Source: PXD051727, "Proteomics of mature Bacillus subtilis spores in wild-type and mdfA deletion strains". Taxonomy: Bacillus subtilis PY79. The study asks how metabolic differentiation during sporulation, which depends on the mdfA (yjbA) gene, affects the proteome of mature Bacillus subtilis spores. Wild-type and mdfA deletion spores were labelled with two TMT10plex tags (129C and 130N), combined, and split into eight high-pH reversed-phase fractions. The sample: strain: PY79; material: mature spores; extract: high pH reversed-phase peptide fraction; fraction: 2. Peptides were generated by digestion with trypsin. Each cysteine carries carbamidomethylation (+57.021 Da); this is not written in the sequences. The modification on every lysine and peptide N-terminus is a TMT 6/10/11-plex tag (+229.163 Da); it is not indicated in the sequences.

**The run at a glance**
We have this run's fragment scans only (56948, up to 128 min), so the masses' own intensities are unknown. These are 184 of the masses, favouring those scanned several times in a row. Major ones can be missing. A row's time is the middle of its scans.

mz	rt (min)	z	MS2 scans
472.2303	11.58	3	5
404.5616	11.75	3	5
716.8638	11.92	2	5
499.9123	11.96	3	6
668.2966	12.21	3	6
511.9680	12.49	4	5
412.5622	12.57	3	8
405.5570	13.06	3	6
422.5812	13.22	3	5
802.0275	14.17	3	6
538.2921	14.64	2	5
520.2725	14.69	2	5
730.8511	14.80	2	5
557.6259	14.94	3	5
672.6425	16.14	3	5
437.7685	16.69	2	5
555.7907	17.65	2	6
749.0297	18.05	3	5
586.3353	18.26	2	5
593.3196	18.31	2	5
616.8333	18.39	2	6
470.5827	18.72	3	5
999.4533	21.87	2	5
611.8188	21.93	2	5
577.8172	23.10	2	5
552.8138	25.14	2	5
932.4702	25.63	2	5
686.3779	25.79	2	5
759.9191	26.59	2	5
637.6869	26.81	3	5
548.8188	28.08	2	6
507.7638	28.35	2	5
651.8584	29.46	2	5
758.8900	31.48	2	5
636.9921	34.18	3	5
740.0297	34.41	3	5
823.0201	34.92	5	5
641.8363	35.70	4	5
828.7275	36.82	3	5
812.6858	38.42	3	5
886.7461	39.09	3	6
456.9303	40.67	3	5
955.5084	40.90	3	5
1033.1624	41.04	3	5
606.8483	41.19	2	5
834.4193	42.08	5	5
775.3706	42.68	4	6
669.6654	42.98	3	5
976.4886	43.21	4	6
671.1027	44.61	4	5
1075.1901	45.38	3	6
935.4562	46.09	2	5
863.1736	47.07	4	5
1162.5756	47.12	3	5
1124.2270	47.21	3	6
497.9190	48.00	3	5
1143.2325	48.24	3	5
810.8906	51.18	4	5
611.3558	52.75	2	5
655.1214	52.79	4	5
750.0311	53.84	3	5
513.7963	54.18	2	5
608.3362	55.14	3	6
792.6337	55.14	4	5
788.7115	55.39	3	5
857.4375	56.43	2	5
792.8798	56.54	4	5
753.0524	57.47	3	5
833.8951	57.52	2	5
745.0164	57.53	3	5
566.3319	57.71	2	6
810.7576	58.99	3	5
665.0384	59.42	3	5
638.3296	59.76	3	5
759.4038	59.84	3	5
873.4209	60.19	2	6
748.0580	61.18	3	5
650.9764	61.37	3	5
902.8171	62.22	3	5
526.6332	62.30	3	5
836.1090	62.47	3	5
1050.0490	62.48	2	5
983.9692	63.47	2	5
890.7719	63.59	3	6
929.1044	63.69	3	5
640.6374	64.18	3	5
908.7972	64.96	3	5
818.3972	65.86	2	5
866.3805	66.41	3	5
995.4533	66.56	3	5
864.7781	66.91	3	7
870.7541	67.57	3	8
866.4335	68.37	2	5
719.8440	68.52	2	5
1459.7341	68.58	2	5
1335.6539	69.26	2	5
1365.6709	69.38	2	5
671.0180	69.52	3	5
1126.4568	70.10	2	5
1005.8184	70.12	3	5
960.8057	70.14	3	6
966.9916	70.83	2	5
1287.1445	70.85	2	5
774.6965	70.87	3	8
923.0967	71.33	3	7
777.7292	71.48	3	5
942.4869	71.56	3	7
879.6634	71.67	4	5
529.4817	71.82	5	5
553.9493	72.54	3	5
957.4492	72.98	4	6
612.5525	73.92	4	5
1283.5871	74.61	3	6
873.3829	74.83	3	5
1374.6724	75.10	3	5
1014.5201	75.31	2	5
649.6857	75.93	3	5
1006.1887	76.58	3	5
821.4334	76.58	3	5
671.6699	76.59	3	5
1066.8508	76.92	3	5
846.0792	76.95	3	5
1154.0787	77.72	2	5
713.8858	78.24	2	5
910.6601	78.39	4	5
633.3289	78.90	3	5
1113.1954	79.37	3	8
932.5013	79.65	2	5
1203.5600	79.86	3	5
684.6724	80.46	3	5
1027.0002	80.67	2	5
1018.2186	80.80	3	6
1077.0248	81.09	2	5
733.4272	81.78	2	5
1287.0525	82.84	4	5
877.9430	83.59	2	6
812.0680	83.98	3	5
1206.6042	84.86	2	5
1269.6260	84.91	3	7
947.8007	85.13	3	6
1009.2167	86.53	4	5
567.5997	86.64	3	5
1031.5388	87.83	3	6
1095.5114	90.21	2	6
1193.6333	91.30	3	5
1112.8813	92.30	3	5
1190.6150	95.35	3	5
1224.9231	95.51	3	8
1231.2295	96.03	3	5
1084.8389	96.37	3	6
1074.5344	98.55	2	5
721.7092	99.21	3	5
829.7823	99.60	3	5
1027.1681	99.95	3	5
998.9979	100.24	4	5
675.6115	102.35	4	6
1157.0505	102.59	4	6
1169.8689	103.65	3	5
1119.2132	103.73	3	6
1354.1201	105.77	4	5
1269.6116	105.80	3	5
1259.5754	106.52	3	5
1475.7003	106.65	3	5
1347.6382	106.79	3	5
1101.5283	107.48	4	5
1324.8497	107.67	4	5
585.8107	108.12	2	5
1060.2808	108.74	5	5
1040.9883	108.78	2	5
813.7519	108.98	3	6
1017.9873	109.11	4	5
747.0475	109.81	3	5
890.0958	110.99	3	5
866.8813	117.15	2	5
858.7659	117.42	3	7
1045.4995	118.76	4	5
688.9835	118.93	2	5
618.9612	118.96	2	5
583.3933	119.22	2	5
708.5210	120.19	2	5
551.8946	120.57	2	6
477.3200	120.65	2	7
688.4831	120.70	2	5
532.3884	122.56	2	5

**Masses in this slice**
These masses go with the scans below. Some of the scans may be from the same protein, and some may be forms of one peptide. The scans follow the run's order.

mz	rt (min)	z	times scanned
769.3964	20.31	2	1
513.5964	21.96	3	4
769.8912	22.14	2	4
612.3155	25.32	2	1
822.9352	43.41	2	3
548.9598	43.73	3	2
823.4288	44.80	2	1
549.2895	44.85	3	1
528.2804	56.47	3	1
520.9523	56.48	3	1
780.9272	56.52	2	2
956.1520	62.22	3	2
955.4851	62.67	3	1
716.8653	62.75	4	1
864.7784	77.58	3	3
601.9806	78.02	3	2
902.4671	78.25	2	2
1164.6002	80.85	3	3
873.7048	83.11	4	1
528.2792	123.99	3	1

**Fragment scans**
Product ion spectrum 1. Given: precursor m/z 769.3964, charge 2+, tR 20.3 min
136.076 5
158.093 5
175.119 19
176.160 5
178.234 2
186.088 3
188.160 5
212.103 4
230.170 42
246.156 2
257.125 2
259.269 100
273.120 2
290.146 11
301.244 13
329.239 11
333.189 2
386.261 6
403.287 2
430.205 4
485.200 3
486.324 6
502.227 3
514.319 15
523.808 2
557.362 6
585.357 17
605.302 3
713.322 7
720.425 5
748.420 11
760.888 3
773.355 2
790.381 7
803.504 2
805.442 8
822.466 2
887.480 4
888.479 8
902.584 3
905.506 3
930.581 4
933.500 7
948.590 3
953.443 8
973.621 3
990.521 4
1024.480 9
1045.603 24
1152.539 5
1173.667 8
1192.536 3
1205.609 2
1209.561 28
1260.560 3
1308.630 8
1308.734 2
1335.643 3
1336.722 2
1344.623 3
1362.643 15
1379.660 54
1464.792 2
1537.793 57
Rank 1: VGQAYGQGTNSAR, very strong
Peaks accounted for:
mz,ion
136.08,Y immonium
158.09,y(1)-17
175.12,y(1)
230.17,tag ion
246.16,y(2)
257.13,internal GQA
273.12,internal GTN
301.24,a(1)
329.24,b(1)
333.19,y(3)
386.26,b(2)
430.21,y(4)-17
486.32,a(3)
514.32,b(3)
557.36,a(4)
585.36,b(4)
605.30,y(6)
720.43,a(5)
748.42,b(5)
760.89,prec-17(2+)
773.36,y(8)-17
790.38,y(8)
805.44,b(6)
905.51,a(7)
933.50,b(7)
953.44,y(9)
990.52,b(8)
1024.48,y(10)
1152.54,y(11)
1192.54,y(12)-17
1205.61,b(10)
1209.56,y(12)
1537.79,prec

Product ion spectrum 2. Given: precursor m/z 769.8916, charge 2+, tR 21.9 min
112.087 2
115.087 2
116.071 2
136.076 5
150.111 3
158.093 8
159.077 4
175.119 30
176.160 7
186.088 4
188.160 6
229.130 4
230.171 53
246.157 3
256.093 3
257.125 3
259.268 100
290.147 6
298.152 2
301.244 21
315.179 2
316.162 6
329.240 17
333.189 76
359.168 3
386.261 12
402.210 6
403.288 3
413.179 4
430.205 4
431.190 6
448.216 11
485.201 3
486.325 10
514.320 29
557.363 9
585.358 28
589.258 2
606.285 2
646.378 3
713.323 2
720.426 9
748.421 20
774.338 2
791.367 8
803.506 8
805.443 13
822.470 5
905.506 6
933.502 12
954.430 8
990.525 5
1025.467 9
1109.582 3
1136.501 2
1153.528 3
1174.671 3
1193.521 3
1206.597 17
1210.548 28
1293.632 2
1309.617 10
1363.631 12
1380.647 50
Relative to scan 1, the neutral mass is about 0.99 Da heavier. Shared peaks include scan 1's b(4), b(5), b(6), b(7), b(8), y(1), y(2) and y(3). Shifted by that mass: scan 1's b(10) to 1206.60, y(6) to 606.29, y(8) to 791.37, y(9) to 954.43, y(10) to 1025.47.
Rank 1: VGQAYGQGTN[+0.9840]SAR, very strong
Peaks accounted for:
mz,ion
112.09,R-17 immonium
136.08,Y immonium
158.09,y(1)-17
159.08,internal GT
175.12,y(1)
186.09,internal GQ
229.13,y(2)-17
230.17,tag ion
246.16,y(2)
257.13,internal GQA
301.24,a(1)
315.18,y(3)-18
316.16,y(3)-17
329.24,b(1)
333.19,y(3)
386.26,b(2)
430.21,y(4)-18
431.19,y(4)-17
448.22,y(4)
486.33,a(3)
514.32,b(3)
557.36,a(4)
585.36,b(4)
589.26,y(6)-17
606.29,y(6)
720.43,a(5)
748.42,b(5)
774.34,y(8)-17
791.37,y(8)
805.44,b(6)
905.51,a(7)
933.50,b(7)
954.43,y(9)
990.53,b(8)
1025.47,y(10)
1136.50,y(11)-17
1153.53,y(11)
1193.52,y(12)-17
1206.60,b(10)
1210.55,y(12)
1293.63,b(11)

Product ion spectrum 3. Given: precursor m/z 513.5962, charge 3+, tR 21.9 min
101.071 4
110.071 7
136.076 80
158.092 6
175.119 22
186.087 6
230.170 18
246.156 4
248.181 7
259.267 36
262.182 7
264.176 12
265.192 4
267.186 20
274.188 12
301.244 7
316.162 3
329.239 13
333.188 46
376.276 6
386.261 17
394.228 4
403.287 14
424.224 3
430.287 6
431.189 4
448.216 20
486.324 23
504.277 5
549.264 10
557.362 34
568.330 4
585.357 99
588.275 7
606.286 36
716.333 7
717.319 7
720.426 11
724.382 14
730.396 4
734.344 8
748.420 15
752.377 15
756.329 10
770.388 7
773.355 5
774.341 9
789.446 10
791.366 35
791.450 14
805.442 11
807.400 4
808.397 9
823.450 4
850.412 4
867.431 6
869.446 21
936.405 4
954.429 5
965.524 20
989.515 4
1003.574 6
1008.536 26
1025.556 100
Same neutral mass as scan 2, at another charge and at about the same time. Shared peaks include that scan's b(6), y(1), y(2), y(3), y(4), y(6), y(8) and y(9).
Rank 1: VGQAYGQGTN[+0.9840]SAR, very strong
Peaks accounted for:
mz,ion
101.07,Q immonium
136.08,Y immonium
158.09,y(1)-17
175.12,y(1)
186.09,internal GQ
230.17,tag ion
246.16,y(2)
301.24,a(1)
316.16,y(3)-17
329.24,b(1)
333.19,y(3)
386.26,b(2)
431.19,y(4)-17
448.22,y(4)
486.32,a(3)
549.26,y(5)
557.36,a(4)
568.33,b(4)-17
585.36,b(4)
588.28,y(6)-18
606.29,y(6)
716.33,y(7)-18
717.32,y(7)-17
720.43,a(5)
734.34,y(7)
748.42,b(5)
773.36,y(8)-18
774.34,y(8)-17
791.37,y(8)
805.44,b(6)
954.43,y(9)

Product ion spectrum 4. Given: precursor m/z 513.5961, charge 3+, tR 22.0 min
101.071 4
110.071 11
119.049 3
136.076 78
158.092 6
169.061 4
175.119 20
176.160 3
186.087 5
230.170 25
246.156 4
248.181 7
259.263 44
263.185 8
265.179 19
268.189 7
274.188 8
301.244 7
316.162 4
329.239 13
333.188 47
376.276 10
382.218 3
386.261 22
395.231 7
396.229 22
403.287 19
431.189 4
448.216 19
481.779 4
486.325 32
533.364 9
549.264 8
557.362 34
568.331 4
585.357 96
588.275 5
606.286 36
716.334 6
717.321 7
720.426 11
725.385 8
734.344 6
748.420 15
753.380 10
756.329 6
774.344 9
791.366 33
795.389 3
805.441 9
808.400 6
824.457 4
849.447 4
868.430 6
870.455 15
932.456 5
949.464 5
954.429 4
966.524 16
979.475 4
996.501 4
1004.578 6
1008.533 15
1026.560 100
Same precursor as scan 3 and at about the same time. The peaks in common include scan 3's y(2), y(3), y(4), y(5), y(6), y(7), y(8) and y(9).
Rank 1: VGQAYGQGTN[+0.9840]SAR, very strong
Peaks accounted for:
mz,ion
101.07,Q immonium
136.08,Y immonium
158.09,y(1)-17
175.12,y(1)
186.09,internal GQ
230.17,tag ion
246.16,y(2)
301.24,a(1)
316.16,y(3)-17
329.24,b(1)
333.19,y(3)
386.26,b(2)
431.19,y(4)-17
448.22,y(4)
486.33,a(3)
549.26,y(5)
557.36,a(4)
568.33,b(4)-17
585.36,b(4)
588.28,y(6)-18
606.29,y(6)
716.33,y(7)-18
717.32,y(7)-17
720.43,a(5)
734.34,y(7)
748.42,b(5)
774.34,y(8)-17
791.37,y(8)
805.44,b(6)
954.43,y(9)

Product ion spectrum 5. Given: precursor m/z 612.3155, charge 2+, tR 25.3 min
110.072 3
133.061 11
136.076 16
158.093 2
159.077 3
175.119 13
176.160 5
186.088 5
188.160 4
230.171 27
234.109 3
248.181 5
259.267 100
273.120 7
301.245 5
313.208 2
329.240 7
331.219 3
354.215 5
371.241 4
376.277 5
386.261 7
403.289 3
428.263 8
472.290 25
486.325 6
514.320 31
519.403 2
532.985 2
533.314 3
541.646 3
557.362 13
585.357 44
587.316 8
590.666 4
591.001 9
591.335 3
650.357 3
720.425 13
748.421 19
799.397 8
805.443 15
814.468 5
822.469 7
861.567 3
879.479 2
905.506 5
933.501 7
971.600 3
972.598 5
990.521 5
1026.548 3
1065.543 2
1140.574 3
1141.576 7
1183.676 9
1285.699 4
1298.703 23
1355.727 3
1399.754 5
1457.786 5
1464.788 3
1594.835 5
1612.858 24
Relative to scan 1, this peptide measures about 314.16 Da lighter. Recurring here: that scan's b(1), b(2), b(3), b(4), b(5), b(6), b(7) and b(8).
Rank 1: VGQAYGQGTN, very strong
Peaks accounted for:
mz,ion
133.06,y(1)
136.08,Y immonium
230.17,tag ion
234.11,y(2)
273.12,y(3)-18
301.25,a(1)
329.24,b(1)
386.26,b(2)
486.33,a(3)
514.32,b(3)
557.36,a(4)
585.36,b(4)
720.43,a(5)
748.42,b(5)
805.44,b(6)
905.51,a(7)
933.50,b(7)
990.52,b(8)

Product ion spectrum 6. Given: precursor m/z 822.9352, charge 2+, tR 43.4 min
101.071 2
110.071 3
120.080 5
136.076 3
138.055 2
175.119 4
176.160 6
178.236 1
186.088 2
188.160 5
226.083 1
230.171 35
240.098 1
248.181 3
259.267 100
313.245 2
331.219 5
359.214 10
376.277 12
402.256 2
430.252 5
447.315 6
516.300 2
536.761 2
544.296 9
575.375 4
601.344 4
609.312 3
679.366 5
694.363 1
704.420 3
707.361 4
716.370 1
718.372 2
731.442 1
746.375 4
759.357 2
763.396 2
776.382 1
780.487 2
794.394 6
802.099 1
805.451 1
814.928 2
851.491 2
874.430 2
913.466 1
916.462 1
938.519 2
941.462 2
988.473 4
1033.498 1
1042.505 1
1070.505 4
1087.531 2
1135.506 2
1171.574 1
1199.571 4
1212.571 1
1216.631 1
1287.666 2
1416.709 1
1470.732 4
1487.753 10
Rank 1: EANYSFEQAK, very strong
Peaks accounted for:
mz,ion
101.07,Q immonium
120.08,F immonium
136.08,Y immonium
230.17,tag ion
331.22,a(1)
359.21,b(1)
376.28,y(1)
402.26,a(2)
430.25,b(2)
447.32,y(2)
516.30,a(3)
544.30,b(3)
575.38,y(3)
679.37,a(4)
704.42,y(4)
707.36,b(4)
776.38,b(5)-18
794.39,b(5)
851.49,y(5)
913.47,a(6)
938.52,y(6)
941.46,b(6)
1042.51,a(7)
1070.51,b(7)

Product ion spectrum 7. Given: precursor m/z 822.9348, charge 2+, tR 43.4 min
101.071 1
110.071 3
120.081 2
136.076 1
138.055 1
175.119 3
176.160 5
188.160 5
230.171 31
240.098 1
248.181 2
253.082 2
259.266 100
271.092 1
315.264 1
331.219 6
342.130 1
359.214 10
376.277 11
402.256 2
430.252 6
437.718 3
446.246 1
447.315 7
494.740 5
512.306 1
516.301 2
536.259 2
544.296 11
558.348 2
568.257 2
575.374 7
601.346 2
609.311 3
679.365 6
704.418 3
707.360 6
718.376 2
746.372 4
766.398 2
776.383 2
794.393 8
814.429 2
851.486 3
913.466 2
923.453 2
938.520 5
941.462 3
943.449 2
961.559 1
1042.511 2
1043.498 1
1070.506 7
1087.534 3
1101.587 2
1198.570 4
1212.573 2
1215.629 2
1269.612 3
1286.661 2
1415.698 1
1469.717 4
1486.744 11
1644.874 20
Same precursor as scan 6 and at about the same time. Shared peaks include scan 6's b(6), b(7), y(1), y(2), y(3), y(4), y(5) and y(6).
Rank 1: EANYSFEQAK, very strong
Peaks accounted for:
mz,ion
101.07,Q immonium
120.08,F immonium
136.08,Y immonium
230.17,tag ion
331.22,a(1)
359.21,b(1)
376.28,y(1)
402.26,a(2)
430.25,b(2)
447.32,y(2)
516.30,a(3)
544.30,b(3)
558.35,y(3)-17
575.37,y(3)
679.37,a(4)
704.42,y(4)
707.36,b(4)
766.40,a(5)
776.38,b(5)-18
794.39,b(5)
814.43,prec-17(2+)
851.49,y(5)
913.47,a(6)
923.45,b(6)-18
938.52,y(6)
941.46,b(6)
1042.51,a(7)
1070.51,b(7)
1101.59,y(7)
1198.57,b(8)
1215.63,y(8)
1269.61,b(9)
1286.66,y(9)
1644.87,prec

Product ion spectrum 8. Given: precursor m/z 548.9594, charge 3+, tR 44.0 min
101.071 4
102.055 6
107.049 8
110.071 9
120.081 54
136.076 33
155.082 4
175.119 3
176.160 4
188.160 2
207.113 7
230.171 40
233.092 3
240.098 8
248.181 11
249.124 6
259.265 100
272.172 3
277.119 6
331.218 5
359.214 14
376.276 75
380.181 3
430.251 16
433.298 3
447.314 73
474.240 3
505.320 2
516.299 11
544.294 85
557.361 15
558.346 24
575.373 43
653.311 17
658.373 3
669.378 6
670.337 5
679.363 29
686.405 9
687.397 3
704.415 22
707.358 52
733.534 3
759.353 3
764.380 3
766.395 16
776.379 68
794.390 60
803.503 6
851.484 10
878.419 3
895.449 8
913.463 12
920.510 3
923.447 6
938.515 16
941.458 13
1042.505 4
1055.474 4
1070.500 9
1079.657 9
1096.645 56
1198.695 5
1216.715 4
The same neutral mass as scan 6, in a different charge state. Recurring here: that scan's b(6), b(7), y(1), y(2), y(3), y(4), y(5) and y(6).
Rank 1: EANYSFEQAK, very strong
Peaks accounted for:
mz,ion
101.07,Q immonium
102.06,E immonium
120.08,F immonium
136.08,Y immonium
230.17,tag ion
249.12,internal FE-28
277.12,internal FE
331.22,a(1)
359.21,b(1)
376.28,y(1)
430.25,b(2)
447.31,y(2)
516.30,a(3)
544.29,b(3)
557.36,y(3)-18
558.35,y(3)-17
575.37,y(3)
679.36,a(4)
686.41,y(4)-18
704.42,y(4)
707.36,b(4)
766.40,a(5)
776.38,b(5)-18
794.39,b(5)
851.48,y(5)
913.46,a(6)
920.51,y(6)-18
923.45,b(6)-18
938.52,y(6)
941.46,b(6)
1042.51,a(7)
1070.50,b(7)

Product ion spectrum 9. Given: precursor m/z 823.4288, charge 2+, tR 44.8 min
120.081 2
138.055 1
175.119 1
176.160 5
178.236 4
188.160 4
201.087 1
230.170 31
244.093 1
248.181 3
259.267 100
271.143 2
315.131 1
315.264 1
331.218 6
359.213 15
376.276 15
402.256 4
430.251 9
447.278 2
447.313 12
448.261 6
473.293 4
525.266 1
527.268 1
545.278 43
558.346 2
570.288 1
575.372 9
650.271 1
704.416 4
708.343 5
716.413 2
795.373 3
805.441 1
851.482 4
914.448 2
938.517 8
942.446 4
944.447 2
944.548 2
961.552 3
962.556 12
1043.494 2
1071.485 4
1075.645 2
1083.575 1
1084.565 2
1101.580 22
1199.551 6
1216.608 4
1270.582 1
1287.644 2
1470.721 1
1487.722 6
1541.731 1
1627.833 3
Compared with scan 8, the neutral mass is about 0.99 Da heavier. Shared peaks include scan 8's b(1), b(2), y(1), y(2), y(3), y(4), y(5) and y(6). Shifted by that mass: that scan's b(3) to 545.28, b(4) to 708.34, b(5) to 795.37, b(6) to 942.45, b(7) to 1071.49.
Rank 1: EAN[+0.9840]YSFEQAK, very strong
Peaks accounted for:
mz,ion
120.08,F immonium
230.17,tag ion
331.22,a(1)
359.21,b(1)
376.28,y(1)
402.26,a(2)
430.25,b(2)
447.31,y(2)
527.27,b(3)-18
545.28,b(3)
558.35,y(3)-17
575.37,y(3)
704.42,y(4)
708.34,b(4)
795.37,b(5)
851.48,y(5)
914.45,a(6)
938.52,y(6)
942.45,b(6)
1043.49,a(7)
1071.49,b(7)
1083.58,y(7)-18
1101.58,y(7)
1199.55,b(8)
1216.61,y(8)
1270.58,b(9)
1287.64,y(9)

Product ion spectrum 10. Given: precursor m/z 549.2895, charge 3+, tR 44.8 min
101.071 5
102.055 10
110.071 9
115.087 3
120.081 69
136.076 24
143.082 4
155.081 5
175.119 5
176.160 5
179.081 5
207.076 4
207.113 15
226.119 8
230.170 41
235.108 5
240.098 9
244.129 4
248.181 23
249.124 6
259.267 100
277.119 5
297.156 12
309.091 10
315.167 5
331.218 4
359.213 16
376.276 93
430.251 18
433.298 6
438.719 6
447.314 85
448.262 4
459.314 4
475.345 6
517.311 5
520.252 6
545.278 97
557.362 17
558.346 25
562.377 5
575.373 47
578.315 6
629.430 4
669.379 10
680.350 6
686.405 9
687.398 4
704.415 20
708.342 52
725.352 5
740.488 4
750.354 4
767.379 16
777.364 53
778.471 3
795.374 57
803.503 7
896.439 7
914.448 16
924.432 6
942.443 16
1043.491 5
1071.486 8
Same neutral mass as scan 9, in a different charge state and at about the same time. Recurring here: scan 9's b(4), b(5), b(6), b(7), y(1), y(2), y(3) and y(4).
Rank 1: EAN[+0.9840]YSFEQAK, very strong
Peaks accounted for:
mz,ion
101.07,Q immonium
102.06,E immonium
120.08,F immonium
136.08,Y immonium
207.11,internal SF-28
230.17,tag ion
235.11,internal SF
249.12,internal FE-28
277.12,internal FE
331.22,a(1)
359.21,b(1)
376.28,y(1)
430.25,b(2)
447.31,y(2)
545.28,b(3)
557.36,y(3)-18
558.35,y(3)-17
575.37,y(3)
680.35,a(4)
686.41,y(4)-18
704.42,y(4)
708.34,b(4)
767.38,a(5)
777.36,b(5)-18
795.37,b(5)
914.45,a(6)
924.43,b(6)-18
942.44,b(6)
1043.49,a(7)
1071.49,b(7)

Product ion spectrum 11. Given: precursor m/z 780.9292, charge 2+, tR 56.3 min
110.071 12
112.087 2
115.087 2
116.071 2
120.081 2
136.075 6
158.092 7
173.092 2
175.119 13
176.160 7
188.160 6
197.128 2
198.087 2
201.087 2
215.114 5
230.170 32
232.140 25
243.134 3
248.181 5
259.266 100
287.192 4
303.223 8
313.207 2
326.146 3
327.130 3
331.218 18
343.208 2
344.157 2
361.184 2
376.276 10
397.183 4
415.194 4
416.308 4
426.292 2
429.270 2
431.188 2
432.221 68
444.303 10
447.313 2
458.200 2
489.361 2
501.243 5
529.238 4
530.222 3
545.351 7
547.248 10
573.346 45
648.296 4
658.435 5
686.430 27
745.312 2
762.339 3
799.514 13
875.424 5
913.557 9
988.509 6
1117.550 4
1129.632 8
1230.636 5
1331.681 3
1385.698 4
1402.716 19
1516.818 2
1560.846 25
Rank 1: TIEILNTDAEGR, very strong
Peaks accounted for:
mz,ion
112.09,R-17 immonium
158.09,y(1)-17
173.09,internal AE-28
175.12,y(1)
201.09,internal AE
215.11,y(2)-17
230.17,tag ion
232.14,y(2)
243.13,internal IE
303.22,a(1)
331.22,b(1)
344.16,y(3)-17
361.18,y(3)
415.19,y(4)-17
416.31,a(2)
426.29,b(2)-18
432.22,y(4)
444.30,b(2)
529.24,y(5)-18
530.22,y(5)-17
545.35,a(3)
547.25,y(5)
573.35,b(3)
648.30,y(6)
658.44,a(4)
686.43,b(4)
745.31,y(7)-17
762.34,y(7)
799.51,b(5)
875.42,y(8)
913.56,b(6)
988.51,y(9)
1117.55,y(10)
1129.63,b(8)
1230.64,y(11)
1560.85,prec

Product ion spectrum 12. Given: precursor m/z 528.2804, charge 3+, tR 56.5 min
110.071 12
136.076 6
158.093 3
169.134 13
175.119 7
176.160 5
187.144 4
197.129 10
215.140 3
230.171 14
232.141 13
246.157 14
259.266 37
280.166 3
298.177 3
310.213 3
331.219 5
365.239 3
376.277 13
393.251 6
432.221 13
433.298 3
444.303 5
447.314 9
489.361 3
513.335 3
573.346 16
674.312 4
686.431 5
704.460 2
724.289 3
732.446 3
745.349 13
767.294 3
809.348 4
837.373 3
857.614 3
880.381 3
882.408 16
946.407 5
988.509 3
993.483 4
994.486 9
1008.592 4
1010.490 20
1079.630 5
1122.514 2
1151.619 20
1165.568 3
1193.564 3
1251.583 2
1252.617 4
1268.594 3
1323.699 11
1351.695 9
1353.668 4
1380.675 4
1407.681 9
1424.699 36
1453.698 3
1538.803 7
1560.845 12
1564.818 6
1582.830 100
Relative to scan 11, the neutral mass is about 21.98 Da heavier. The peaks in common include that scan's b(1), b(2), b(3), b(4), y(1), y(2) and y(4). Shifted by that mass: that scan's b(8) to 1151.62, y(9) to 1010.49, y(11) to 1252.62.
Rank 1: TIEILNTDAEGR with a sodium ion in place of a proton (+21.982 Da) (unlocalised), strong
Peaks accounted for:
mz,ion
158.09,y(1)-17
175.12,y(1)
230.17,tag ion
232.14,y(2)
331.22,b(1)
432.22,y(4)
444.30,b(2)
573.35,b(3)
686.43,b(4)
767.29,y(7)-17
880.38,y(8)-17
1010.49,y(9)
1122.51,y(10)-17
1151.62,b(8)
1252.62,y(11)
1323.70,a(10)
1351.70,b(10)
1582.83,prec

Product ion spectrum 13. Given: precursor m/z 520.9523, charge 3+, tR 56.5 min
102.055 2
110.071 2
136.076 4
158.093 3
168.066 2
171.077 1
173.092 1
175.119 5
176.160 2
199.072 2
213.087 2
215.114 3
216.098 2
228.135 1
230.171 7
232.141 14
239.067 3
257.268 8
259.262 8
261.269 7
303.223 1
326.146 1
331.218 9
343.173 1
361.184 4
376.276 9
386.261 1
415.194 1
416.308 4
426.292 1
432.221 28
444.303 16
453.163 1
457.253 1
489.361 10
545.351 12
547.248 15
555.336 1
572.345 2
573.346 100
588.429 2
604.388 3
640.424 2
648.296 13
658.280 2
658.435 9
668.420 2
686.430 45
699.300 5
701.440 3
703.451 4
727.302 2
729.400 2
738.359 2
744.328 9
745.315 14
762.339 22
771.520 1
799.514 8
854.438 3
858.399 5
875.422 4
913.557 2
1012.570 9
The same neutral mass as scan 11, in a different charge state and at about the same time. The peaks in common include scan 11's y(1), y(2), y(3), y(4), y(5), y(6), y(7) and y(8).
Rank 1: TIEILNTDAEGR, very strong
Peaks accounted for:
mz,ion
102.06,E immonium
158.09,y(1)-17
175.12,y(1)
215.11,y(2)-17
216.10,internal NT
228.14,internal LN
230.17,tag ion
232.14,y(2)
303.22,a(1)
331.22,b(1)
343.17,y(3)-18
361.18,y(3)
415.19,y(4)-17
416.31,a(2)
426.29,b(2)-18
432.22,y(4)
444.30,b(2)
545.35,a(3)
547.25,y(5)
555.34,b(3)-18
573.35,b(3)
648.30,y(6)
658.44,a(4)
668.42,b(4)-18
686.43,b(4)
744.33,y(7)-18
745.32,y(7)-17
762.34,y(7)
771.52,a(5)
799.51,b(5)
858.40,y(8)-17
875.42,y(8)
913.56,b(6)

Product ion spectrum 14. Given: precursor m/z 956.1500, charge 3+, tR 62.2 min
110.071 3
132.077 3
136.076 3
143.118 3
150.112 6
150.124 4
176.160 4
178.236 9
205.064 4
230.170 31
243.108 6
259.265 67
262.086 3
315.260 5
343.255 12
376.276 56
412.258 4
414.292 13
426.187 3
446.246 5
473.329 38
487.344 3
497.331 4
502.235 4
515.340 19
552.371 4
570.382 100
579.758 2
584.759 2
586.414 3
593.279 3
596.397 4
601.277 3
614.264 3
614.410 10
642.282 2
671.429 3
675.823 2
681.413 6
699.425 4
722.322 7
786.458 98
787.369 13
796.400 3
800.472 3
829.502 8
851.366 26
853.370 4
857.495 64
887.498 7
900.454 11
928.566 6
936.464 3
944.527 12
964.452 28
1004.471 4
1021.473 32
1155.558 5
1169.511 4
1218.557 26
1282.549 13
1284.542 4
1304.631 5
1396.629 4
Rank 1: SEM[+15.9949]EELGMGGILAVN[+0.9840]Q[+0.9840]GSTELPK, weak; else SEM[+15.9949]EELGMGGILAVN[+0.9840]QGSTELPK picked at isotope +1, very weak; else SEM[+15.9949]EELGMGGILAVNQ[+0.9840]GSTELPK picked at isotope +1, very weak
Deamidation and a 13C precursor both add about 1 Da.
Peaks accounted for (first sequence):
mz,ion
230.17,tag ion
376.28,y(1)
446.25,b(2)
473.33,y(2)
586.41,y(3)
593.28,b(3)
722.32,b(4)
787.37,b(5)-64
851.37,b(5)
900.45,b(6)-64
964.45,b(6)
1021.47,b(7)

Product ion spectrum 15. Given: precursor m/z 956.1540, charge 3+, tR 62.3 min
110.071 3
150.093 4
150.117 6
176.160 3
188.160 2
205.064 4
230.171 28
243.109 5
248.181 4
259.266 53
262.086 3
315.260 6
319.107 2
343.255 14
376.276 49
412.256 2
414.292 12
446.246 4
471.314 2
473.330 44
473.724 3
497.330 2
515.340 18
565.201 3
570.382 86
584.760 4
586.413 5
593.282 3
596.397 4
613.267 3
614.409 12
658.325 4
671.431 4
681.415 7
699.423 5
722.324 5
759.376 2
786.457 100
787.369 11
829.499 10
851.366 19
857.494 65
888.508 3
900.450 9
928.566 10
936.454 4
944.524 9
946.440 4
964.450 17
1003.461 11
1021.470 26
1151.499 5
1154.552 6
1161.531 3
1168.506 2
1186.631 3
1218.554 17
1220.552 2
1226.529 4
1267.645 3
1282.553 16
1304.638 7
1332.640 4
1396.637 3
Rank 1: SEM[+15.9949]EELGMGGILAVN[+0.9840]Q[+0.9840]GSTELPK, weak; else SEM[+15.9949]EELGMGGILAVN[+0.9840]QGSTELPK picked at isotope +1, very weak; else SEM[+15.9949]EELGMGGILAVNQ[+0.9840]GSTELPK picked at isotope +1, very weak
Deamidation and a 13C precursor both add about 1 Da.
Peaks accounted for (first sequence):
mz,ion
230.17,tag ion
376.28,y(1)
446.25,b(2)
473.33,y(2)
586.41,y(3)
593.28,b(3)
658.33,b(4)-64
722.32,b(4)
787.37,b(5)-64
851.37,b(5)
900.45,b(6)-64
936.45,a(6)
946.44,b(6)-18
964.45,b(6)
1003.46,b(7)-18
1021.47,b(7)

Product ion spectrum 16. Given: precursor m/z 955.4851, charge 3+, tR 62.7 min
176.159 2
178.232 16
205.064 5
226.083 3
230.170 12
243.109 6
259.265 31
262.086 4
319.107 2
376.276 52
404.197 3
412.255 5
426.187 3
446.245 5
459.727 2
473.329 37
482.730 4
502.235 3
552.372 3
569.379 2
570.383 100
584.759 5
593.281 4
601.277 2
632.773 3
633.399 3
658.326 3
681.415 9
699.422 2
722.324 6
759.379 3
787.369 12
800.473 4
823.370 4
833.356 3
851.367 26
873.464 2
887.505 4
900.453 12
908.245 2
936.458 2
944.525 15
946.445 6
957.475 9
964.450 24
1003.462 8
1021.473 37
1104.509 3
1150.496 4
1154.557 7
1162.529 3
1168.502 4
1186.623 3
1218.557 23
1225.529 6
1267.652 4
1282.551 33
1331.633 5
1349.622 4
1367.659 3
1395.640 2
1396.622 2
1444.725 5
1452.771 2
Rank 1: SEM[+15.9949]EELGM[+15.9949]GGILAVNQGSTEPPK, very strong
Peaks accounted for:
mz,ion
205.06,internal GM[+15.9949]
230.17,tag ion
243.11,internal NQ
262.09,internal GM[+15.9949]G
319.11,internal GM[+15.9949]GG
376.28,y(1)
446.25,b(2)
473.33,y(2)
552.37,y(3)-18
570.38,y(3)
593.28,b(3)
658.33,b(4)-64
681.42,y(4)-18
699.42,y(4)
722.32,b(4)
787.37,b(5)-64
800.47,y(5)
823.37,a(5)
833.36,b(5)-18
851.37,b(5)
887.51,y(6)
900.45,b(6)-64
936.46,a(6)
944.53,y(7)
946.45,b(6)-18
957.48,b(7)-64
964.45,b(6)
1003.46,b(7)-18
1021.47,b(7)
1104.51,b(8)-64
1150.50,b(8)-18
1168.50,b(8)
1186.62,y(9)
1218.56,b(10)-64
1225.53,b(9)
1282.55,b(10)
1331.63,b(11)-64
1395.64,b(11)
1444.73,b(12)-64

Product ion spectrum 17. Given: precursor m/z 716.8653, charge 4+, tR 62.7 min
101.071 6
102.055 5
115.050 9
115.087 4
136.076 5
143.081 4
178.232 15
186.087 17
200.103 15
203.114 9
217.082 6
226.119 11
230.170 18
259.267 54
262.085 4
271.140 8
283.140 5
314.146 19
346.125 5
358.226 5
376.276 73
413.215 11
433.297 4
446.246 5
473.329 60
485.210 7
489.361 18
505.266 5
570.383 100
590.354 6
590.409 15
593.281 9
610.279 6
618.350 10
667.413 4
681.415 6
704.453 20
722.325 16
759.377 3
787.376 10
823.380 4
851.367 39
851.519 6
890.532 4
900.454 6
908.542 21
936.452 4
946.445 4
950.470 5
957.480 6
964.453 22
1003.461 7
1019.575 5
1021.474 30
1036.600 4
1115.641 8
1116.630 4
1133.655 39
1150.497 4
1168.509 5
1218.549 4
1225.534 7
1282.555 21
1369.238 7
The same neutral mass as scan 16, in a different charge state and at about the same time. Shared peaks include that scan's b(6), b(7), b(8), b(9), b(10), y(1), y(2) and y(3).
Rank 1: SEM[+15.9949]EELGM[+15.9949]GGILAVNQGSTEPPK, very strong
Peaks accounted for:
mz,ion
101.07,Q immonium
102.06,E immonium
115.05,internal GG
186.09,internal QG
230.17,tag ion
262.09,internal GM[+15.9949]G
376.28,y(1)
413.22,internal AVNQ
446.25,b(2)
473.33,y(2)
570.38,y(3)
593.28,b(3)
681.42,y(4)-18
722.33,b(4)
851.37,b(5)
900.45,b(6)-64
936.45,a(6)
946.45,b(6)-18
957.48,b(7)-64
964.45,b(6)
1003.46,b(7)-18
1021.47,b(7)
1150.50,b(8)-18
1168.51,b(8)
1218.55,b(10)-64
1225.53,b(9)
1282.56,b(10)

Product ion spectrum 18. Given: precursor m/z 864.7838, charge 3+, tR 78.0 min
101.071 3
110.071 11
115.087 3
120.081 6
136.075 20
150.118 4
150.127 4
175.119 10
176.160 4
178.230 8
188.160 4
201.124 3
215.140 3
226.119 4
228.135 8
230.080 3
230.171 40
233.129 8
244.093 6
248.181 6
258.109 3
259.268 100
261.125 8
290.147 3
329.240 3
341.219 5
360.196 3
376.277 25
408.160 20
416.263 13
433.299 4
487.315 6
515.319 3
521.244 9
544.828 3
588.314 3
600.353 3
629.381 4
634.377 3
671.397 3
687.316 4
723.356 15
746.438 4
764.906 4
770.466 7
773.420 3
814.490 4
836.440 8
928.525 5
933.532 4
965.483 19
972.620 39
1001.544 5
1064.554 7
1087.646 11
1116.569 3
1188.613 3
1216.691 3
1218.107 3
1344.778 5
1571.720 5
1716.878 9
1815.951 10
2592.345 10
Rank 1: QIEAVYVVTDEDTQEVQAGLR, strong
Peaks accounted for:
mz,ion
101.07,Q immonium
136.08,Y immonium
175.12,y(1)
230.17,tag ion
416.26,y(4)
600.35,b(3)
671.40,b(4)
770.47,b(5)
933.53,b(6)
1001.54,y(9)
1116.57,y(10)
2592.35,prec

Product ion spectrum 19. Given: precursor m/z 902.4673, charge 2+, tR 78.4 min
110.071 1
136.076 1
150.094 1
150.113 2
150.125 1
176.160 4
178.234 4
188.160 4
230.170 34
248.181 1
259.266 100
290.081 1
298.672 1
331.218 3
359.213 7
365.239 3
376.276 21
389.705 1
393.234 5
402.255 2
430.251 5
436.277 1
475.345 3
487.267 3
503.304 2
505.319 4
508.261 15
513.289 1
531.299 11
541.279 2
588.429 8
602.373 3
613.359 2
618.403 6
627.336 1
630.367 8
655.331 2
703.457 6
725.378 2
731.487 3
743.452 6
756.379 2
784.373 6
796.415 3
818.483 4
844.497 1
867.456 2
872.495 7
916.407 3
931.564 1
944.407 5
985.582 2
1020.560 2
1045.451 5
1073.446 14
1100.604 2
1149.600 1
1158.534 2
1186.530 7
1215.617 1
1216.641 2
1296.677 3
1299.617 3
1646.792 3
Rank 1: YDFECEILEK, very strong
Peaks accounted for:
mz,ion
136.08,Y immonium
230.17,tag ion
365.24,a(1)
376.28,y(1)
393.23,b(1)
505.32,y(2)
508.26,b(2)
618.40,y(3)
627.34,a(3)
655.33,b(3)
731.49,y(4)
756.38,a(4)
784.37,b(4)
916.41,a(5)
944.41,b(5)
1020.56,y(6)
1045.45,a(6)
1073.45,b(6)
1149.60,y(7)
1158.53,a(7)
1186.53,b(7)
1296.68,y(8)
1299.62,b(8)

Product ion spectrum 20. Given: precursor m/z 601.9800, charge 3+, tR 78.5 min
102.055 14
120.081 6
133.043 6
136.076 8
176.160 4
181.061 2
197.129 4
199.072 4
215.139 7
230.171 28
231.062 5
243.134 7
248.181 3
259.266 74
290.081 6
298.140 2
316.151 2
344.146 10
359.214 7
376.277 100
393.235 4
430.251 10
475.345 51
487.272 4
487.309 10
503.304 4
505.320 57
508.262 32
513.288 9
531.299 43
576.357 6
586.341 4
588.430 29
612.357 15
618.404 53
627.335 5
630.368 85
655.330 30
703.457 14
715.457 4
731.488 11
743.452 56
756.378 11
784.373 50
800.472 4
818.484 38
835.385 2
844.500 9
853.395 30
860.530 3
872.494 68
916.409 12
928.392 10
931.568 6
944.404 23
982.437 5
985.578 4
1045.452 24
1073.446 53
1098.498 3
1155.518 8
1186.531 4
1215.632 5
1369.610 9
The same neutral mass as scan 19, in a different charge state and at about the same time. Recurring here: that scan's b(4), b(5), b(6), b(7), y(1), y(2), y(3) and y(4).
Rank 1: YDFECEILEK, very strong
Peaks accounted for:
mz,ion
102.06,E immonium
120.08,F immonium
133.04,C(cam) immonium
136.08,Y immonium
230.17,tag ion
376.28,y(1)
393.24,b(1)
487.31,y(2)-18
505.32,y(2)
508.26,b(2)
618.40,y(3)
627.34,a(3)
655.33,b(3)
731.49,y(4)
756.38,a(4)
784.37,b(4)
860.53,y(5)
916.41,a(5)
944.40,b(5)
1045.45,a(6)
1073.45,b(6)
1186.53,b(7)

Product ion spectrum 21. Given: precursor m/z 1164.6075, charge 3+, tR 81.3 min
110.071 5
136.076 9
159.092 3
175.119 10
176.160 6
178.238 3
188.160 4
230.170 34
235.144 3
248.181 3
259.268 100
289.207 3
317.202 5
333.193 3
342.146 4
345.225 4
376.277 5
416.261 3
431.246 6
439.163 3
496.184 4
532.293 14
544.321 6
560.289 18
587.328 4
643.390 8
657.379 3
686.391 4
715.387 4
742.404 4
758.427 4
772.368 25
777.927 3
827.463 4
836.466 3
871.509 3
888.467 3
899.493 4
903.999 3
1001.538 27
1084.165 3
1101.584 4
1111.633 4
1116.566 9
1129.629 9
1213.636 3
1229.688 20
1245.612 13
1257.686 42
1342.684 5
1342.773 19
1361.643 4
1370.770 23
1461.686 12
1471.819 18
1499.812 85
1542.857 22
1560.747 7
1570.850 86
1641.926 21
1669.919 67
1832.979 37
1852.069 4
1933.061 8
Compared with scan 18, the neutral mass is about 899.47 Da heavier. Shared peaks include that scan's y(1), y(4), y(9) and y(10). Shifted by that mass: scan 18's b(3) to 1499.81 (b(9) here), b(4) to 1570.85 (b(10) here), b(5) to 1669.92 (b(11) here), b(6) to 1832.98 (b(12) here).
Rank 1: SNEPDKQIEAVYVVTDEDTQEVQAGLR, very strong
Peaks accounted for:
mz,ion
136.08,Y immonium
175.12,y(1)
230.17,tag ion
289.21,a(1)
317.20,b(1)
345.23,y(3)
416.26,y(4)
431.25,b(2)
532.29,a(3)
544.32,y(5)
560.29,b(3)
643.39,y(6)
772.37,b(5)
1001.54,y(9)
1116.57,y(10)
1129.63,b(6)
1229.69,a(7)
1245.61,y(11)
1257.69,b(7)
1342.77,a(8)
1370.77,b(8)
1461.69,y(13)
1471.82,a(9)
1499.81,b(9)
1542.86,a(10)
1560.75,y(14)
1570.85,b(10)
1641.93,a(11)
1669.92,b(11)
1832.98,b(12)

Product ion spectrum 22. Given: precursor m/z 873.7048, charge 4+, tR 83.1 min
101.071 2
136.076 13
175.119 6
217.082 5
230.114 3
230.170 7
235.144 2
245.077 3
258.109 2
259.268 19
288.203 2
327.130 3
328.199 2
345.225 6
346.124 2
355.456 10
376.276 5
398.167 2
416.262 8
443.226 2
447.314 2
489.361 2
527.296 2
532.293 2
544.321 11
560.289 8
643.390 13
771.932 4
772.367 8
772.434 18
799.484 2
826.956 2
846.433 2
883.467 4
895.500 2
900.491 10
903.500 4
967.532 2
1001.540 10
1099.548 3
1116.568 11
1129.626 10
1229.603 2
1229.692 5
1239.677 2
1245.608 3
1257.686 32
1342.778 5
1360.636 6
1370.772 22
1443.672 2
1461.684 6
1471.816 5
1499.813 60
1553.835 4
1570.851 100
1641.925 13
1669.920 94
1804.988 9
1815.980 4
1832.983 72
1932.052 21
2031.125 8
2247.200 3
The same neutral mass as scan 21, in a different charge state, but 2 min later. The peaks in common include scan 21's y(3), y(4), y(5), y(6), y(9), y(10), y(11) and y(13).
Rank 1: SNEPDKQIEAVYVVTDEDTQEVQAGLR, very strong
Peaks accounted for:
mz,ion
101.07,Q immonium
136.08,Y immonium
175.12,y(1)
217.08,internal TD
230.11,internal TQ
230.17,tag ion
245.08,internal DE
258.11,internal QE
288.20,y(2)
328.20,y(3)-17
345.23,y(3)
346.12,internal TDE
416.26,y(4)
527.30,y(5)-17
532.29,a(3)
544.32,y(5)
560.29,b(3)
643.39,y(6)
772.37,b(5)
772.43,y(7)
826.96,b(11)-17(2+)
883.47,y(8)-17
900.49,y(8)
1001.54,y(9)
1099.55,y(10)-17
1116.57,y(10)
1129.63,b(6)
1229.69,a(7)
1239.68,b(7)-18
1245.61,y(11)
1257.69,b(7)
1342.78,a(8)
1360.64,y(12)
1370.77,b(8)
1443.67,y(13)-18
1461.68,y(13)
1471.82,a(9)
1499.81,b(9)
1553.84,b(10)-17
1570.85,b(10)
1641.93,a(11)
1669.92,b(11)
1804.99,a(12)
1832.98,b(12)
1932.05,b(13)
2031.13,b(14)
2247.20,b(16)

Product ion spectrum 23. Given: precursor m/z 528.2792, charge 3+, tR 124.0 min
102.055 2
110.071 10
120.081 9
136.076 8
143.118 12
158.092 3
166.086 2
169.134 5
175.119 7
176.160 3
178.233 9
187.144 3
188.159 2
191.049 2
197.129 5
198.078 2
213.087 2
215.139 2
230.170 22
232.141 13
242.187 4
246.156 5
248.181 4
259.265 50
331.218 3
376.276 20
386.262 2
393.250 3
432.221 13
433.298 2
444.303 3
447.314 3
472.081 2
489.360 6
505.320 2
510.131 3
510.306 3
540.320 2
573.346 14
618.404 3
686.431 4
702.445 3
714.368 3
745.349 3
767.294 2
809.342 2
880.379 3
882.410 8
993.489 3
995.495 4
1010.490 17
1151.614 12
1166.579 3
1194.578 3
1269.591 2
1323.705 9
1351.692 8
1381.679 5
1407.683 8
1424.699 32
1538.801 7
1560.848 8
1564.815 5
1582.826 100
The same precursor as scan 12, but 68 min later. Recurring here: that scan's b(3), b(4), b(8), b(10), y(1), y(2), y(4) and y(9).
Rank 1: TIEILNTDAEGR with a sodium ion in place of a proton (+21.982 Da); the site is not settled, strong
Peaks accounted for:
mz,ion
102.06,E immonium
158.09,y(1)-17
175.12,y(1)
230.17,tag ion
232.14,y(2)
331.22,b(1)
432.22,y(4)
444.30,b(2)
573.35,b(3)
686.43,b(4)
767.29,y(7)-17
880.38,y(8)-17
1010.49,y(9)
1151.61,b(8)
1323.71,a(10)
1351.69,b(10)
1582.83,prec

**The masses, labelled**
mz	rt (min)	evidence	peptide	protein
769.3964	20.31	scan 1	VGQAYGQGTNSAR	pepA
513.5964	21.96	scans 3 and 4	VGQAYGQGTN[+0.9840]SAR	pepA
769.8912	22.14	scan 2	VGQAYGQGTN[+0.9840]SAR	pepA
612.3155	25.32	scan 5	VGQAYGQGTN	pepA
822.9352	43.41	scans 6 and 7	EANYSFEQAK	pepA
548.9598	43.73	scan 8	EANYSFEQAK	pepA
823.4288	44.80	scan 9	EAN[+0.9840]YSFEQAK	pepA
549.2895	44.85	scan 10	EAN[+0.9840]YSFEQAK	pepA
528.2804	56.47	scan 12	TIEILNTDAEGR with a sodium ion in place of a proton (+21.982 Da) (unlocalised)	pepA
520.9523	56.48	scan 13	TIEILNTDAEGR	pepA
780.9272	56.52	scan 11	TIEILNTDAEGR	pepA
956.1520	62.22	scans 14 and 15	SEM[+15.9949]EELGMGGILAVN[+0.9840]Q[+0.9840]GSTELPK (only a guess)	a variant or close relative of pepA, if the peptide is right
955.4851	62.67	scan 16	SEM[+15.9949]EELGM[+15.9949]GGILAVNQGSTEPPK	pepA
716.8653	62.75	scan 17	SEM[+15.9949]EELGM[+15.9949]GGILAVNQGSTEPPK	pepA
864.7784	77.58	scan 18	QIEAVYVVTDEDTQEVQAGLR	pepA
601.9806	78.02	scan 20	YDFECEILEK	pepA
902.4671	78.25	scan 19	YDFECEILEK	pepA
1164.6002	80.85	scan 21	SNEPDKQIEAVYVVTDEDTQEVQAGLR	pepA
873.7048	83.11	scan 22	SNEPDKQIEAVYVVTDEDTQEVQAGLR	pepA
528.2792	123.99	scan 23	TIEILNTDAEGR with a sodium ion in place of a proton (+21.982 Da); the site is not settled	pepA

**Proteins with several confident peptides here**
- Scans 1, 2, 3, 4, 5, 6, 7, 8, 9, 10, 11, 12, 13, 16, 17, 18, 19, 20, 21, 22 and 23: 8 peptides of Probable cytosol aminopeptidase (pepA, O32106). These scans cover residues 77-86, 143-182, 208-240 and 336-347 of its 500 residues. Scans 14 and 15 may belong here too.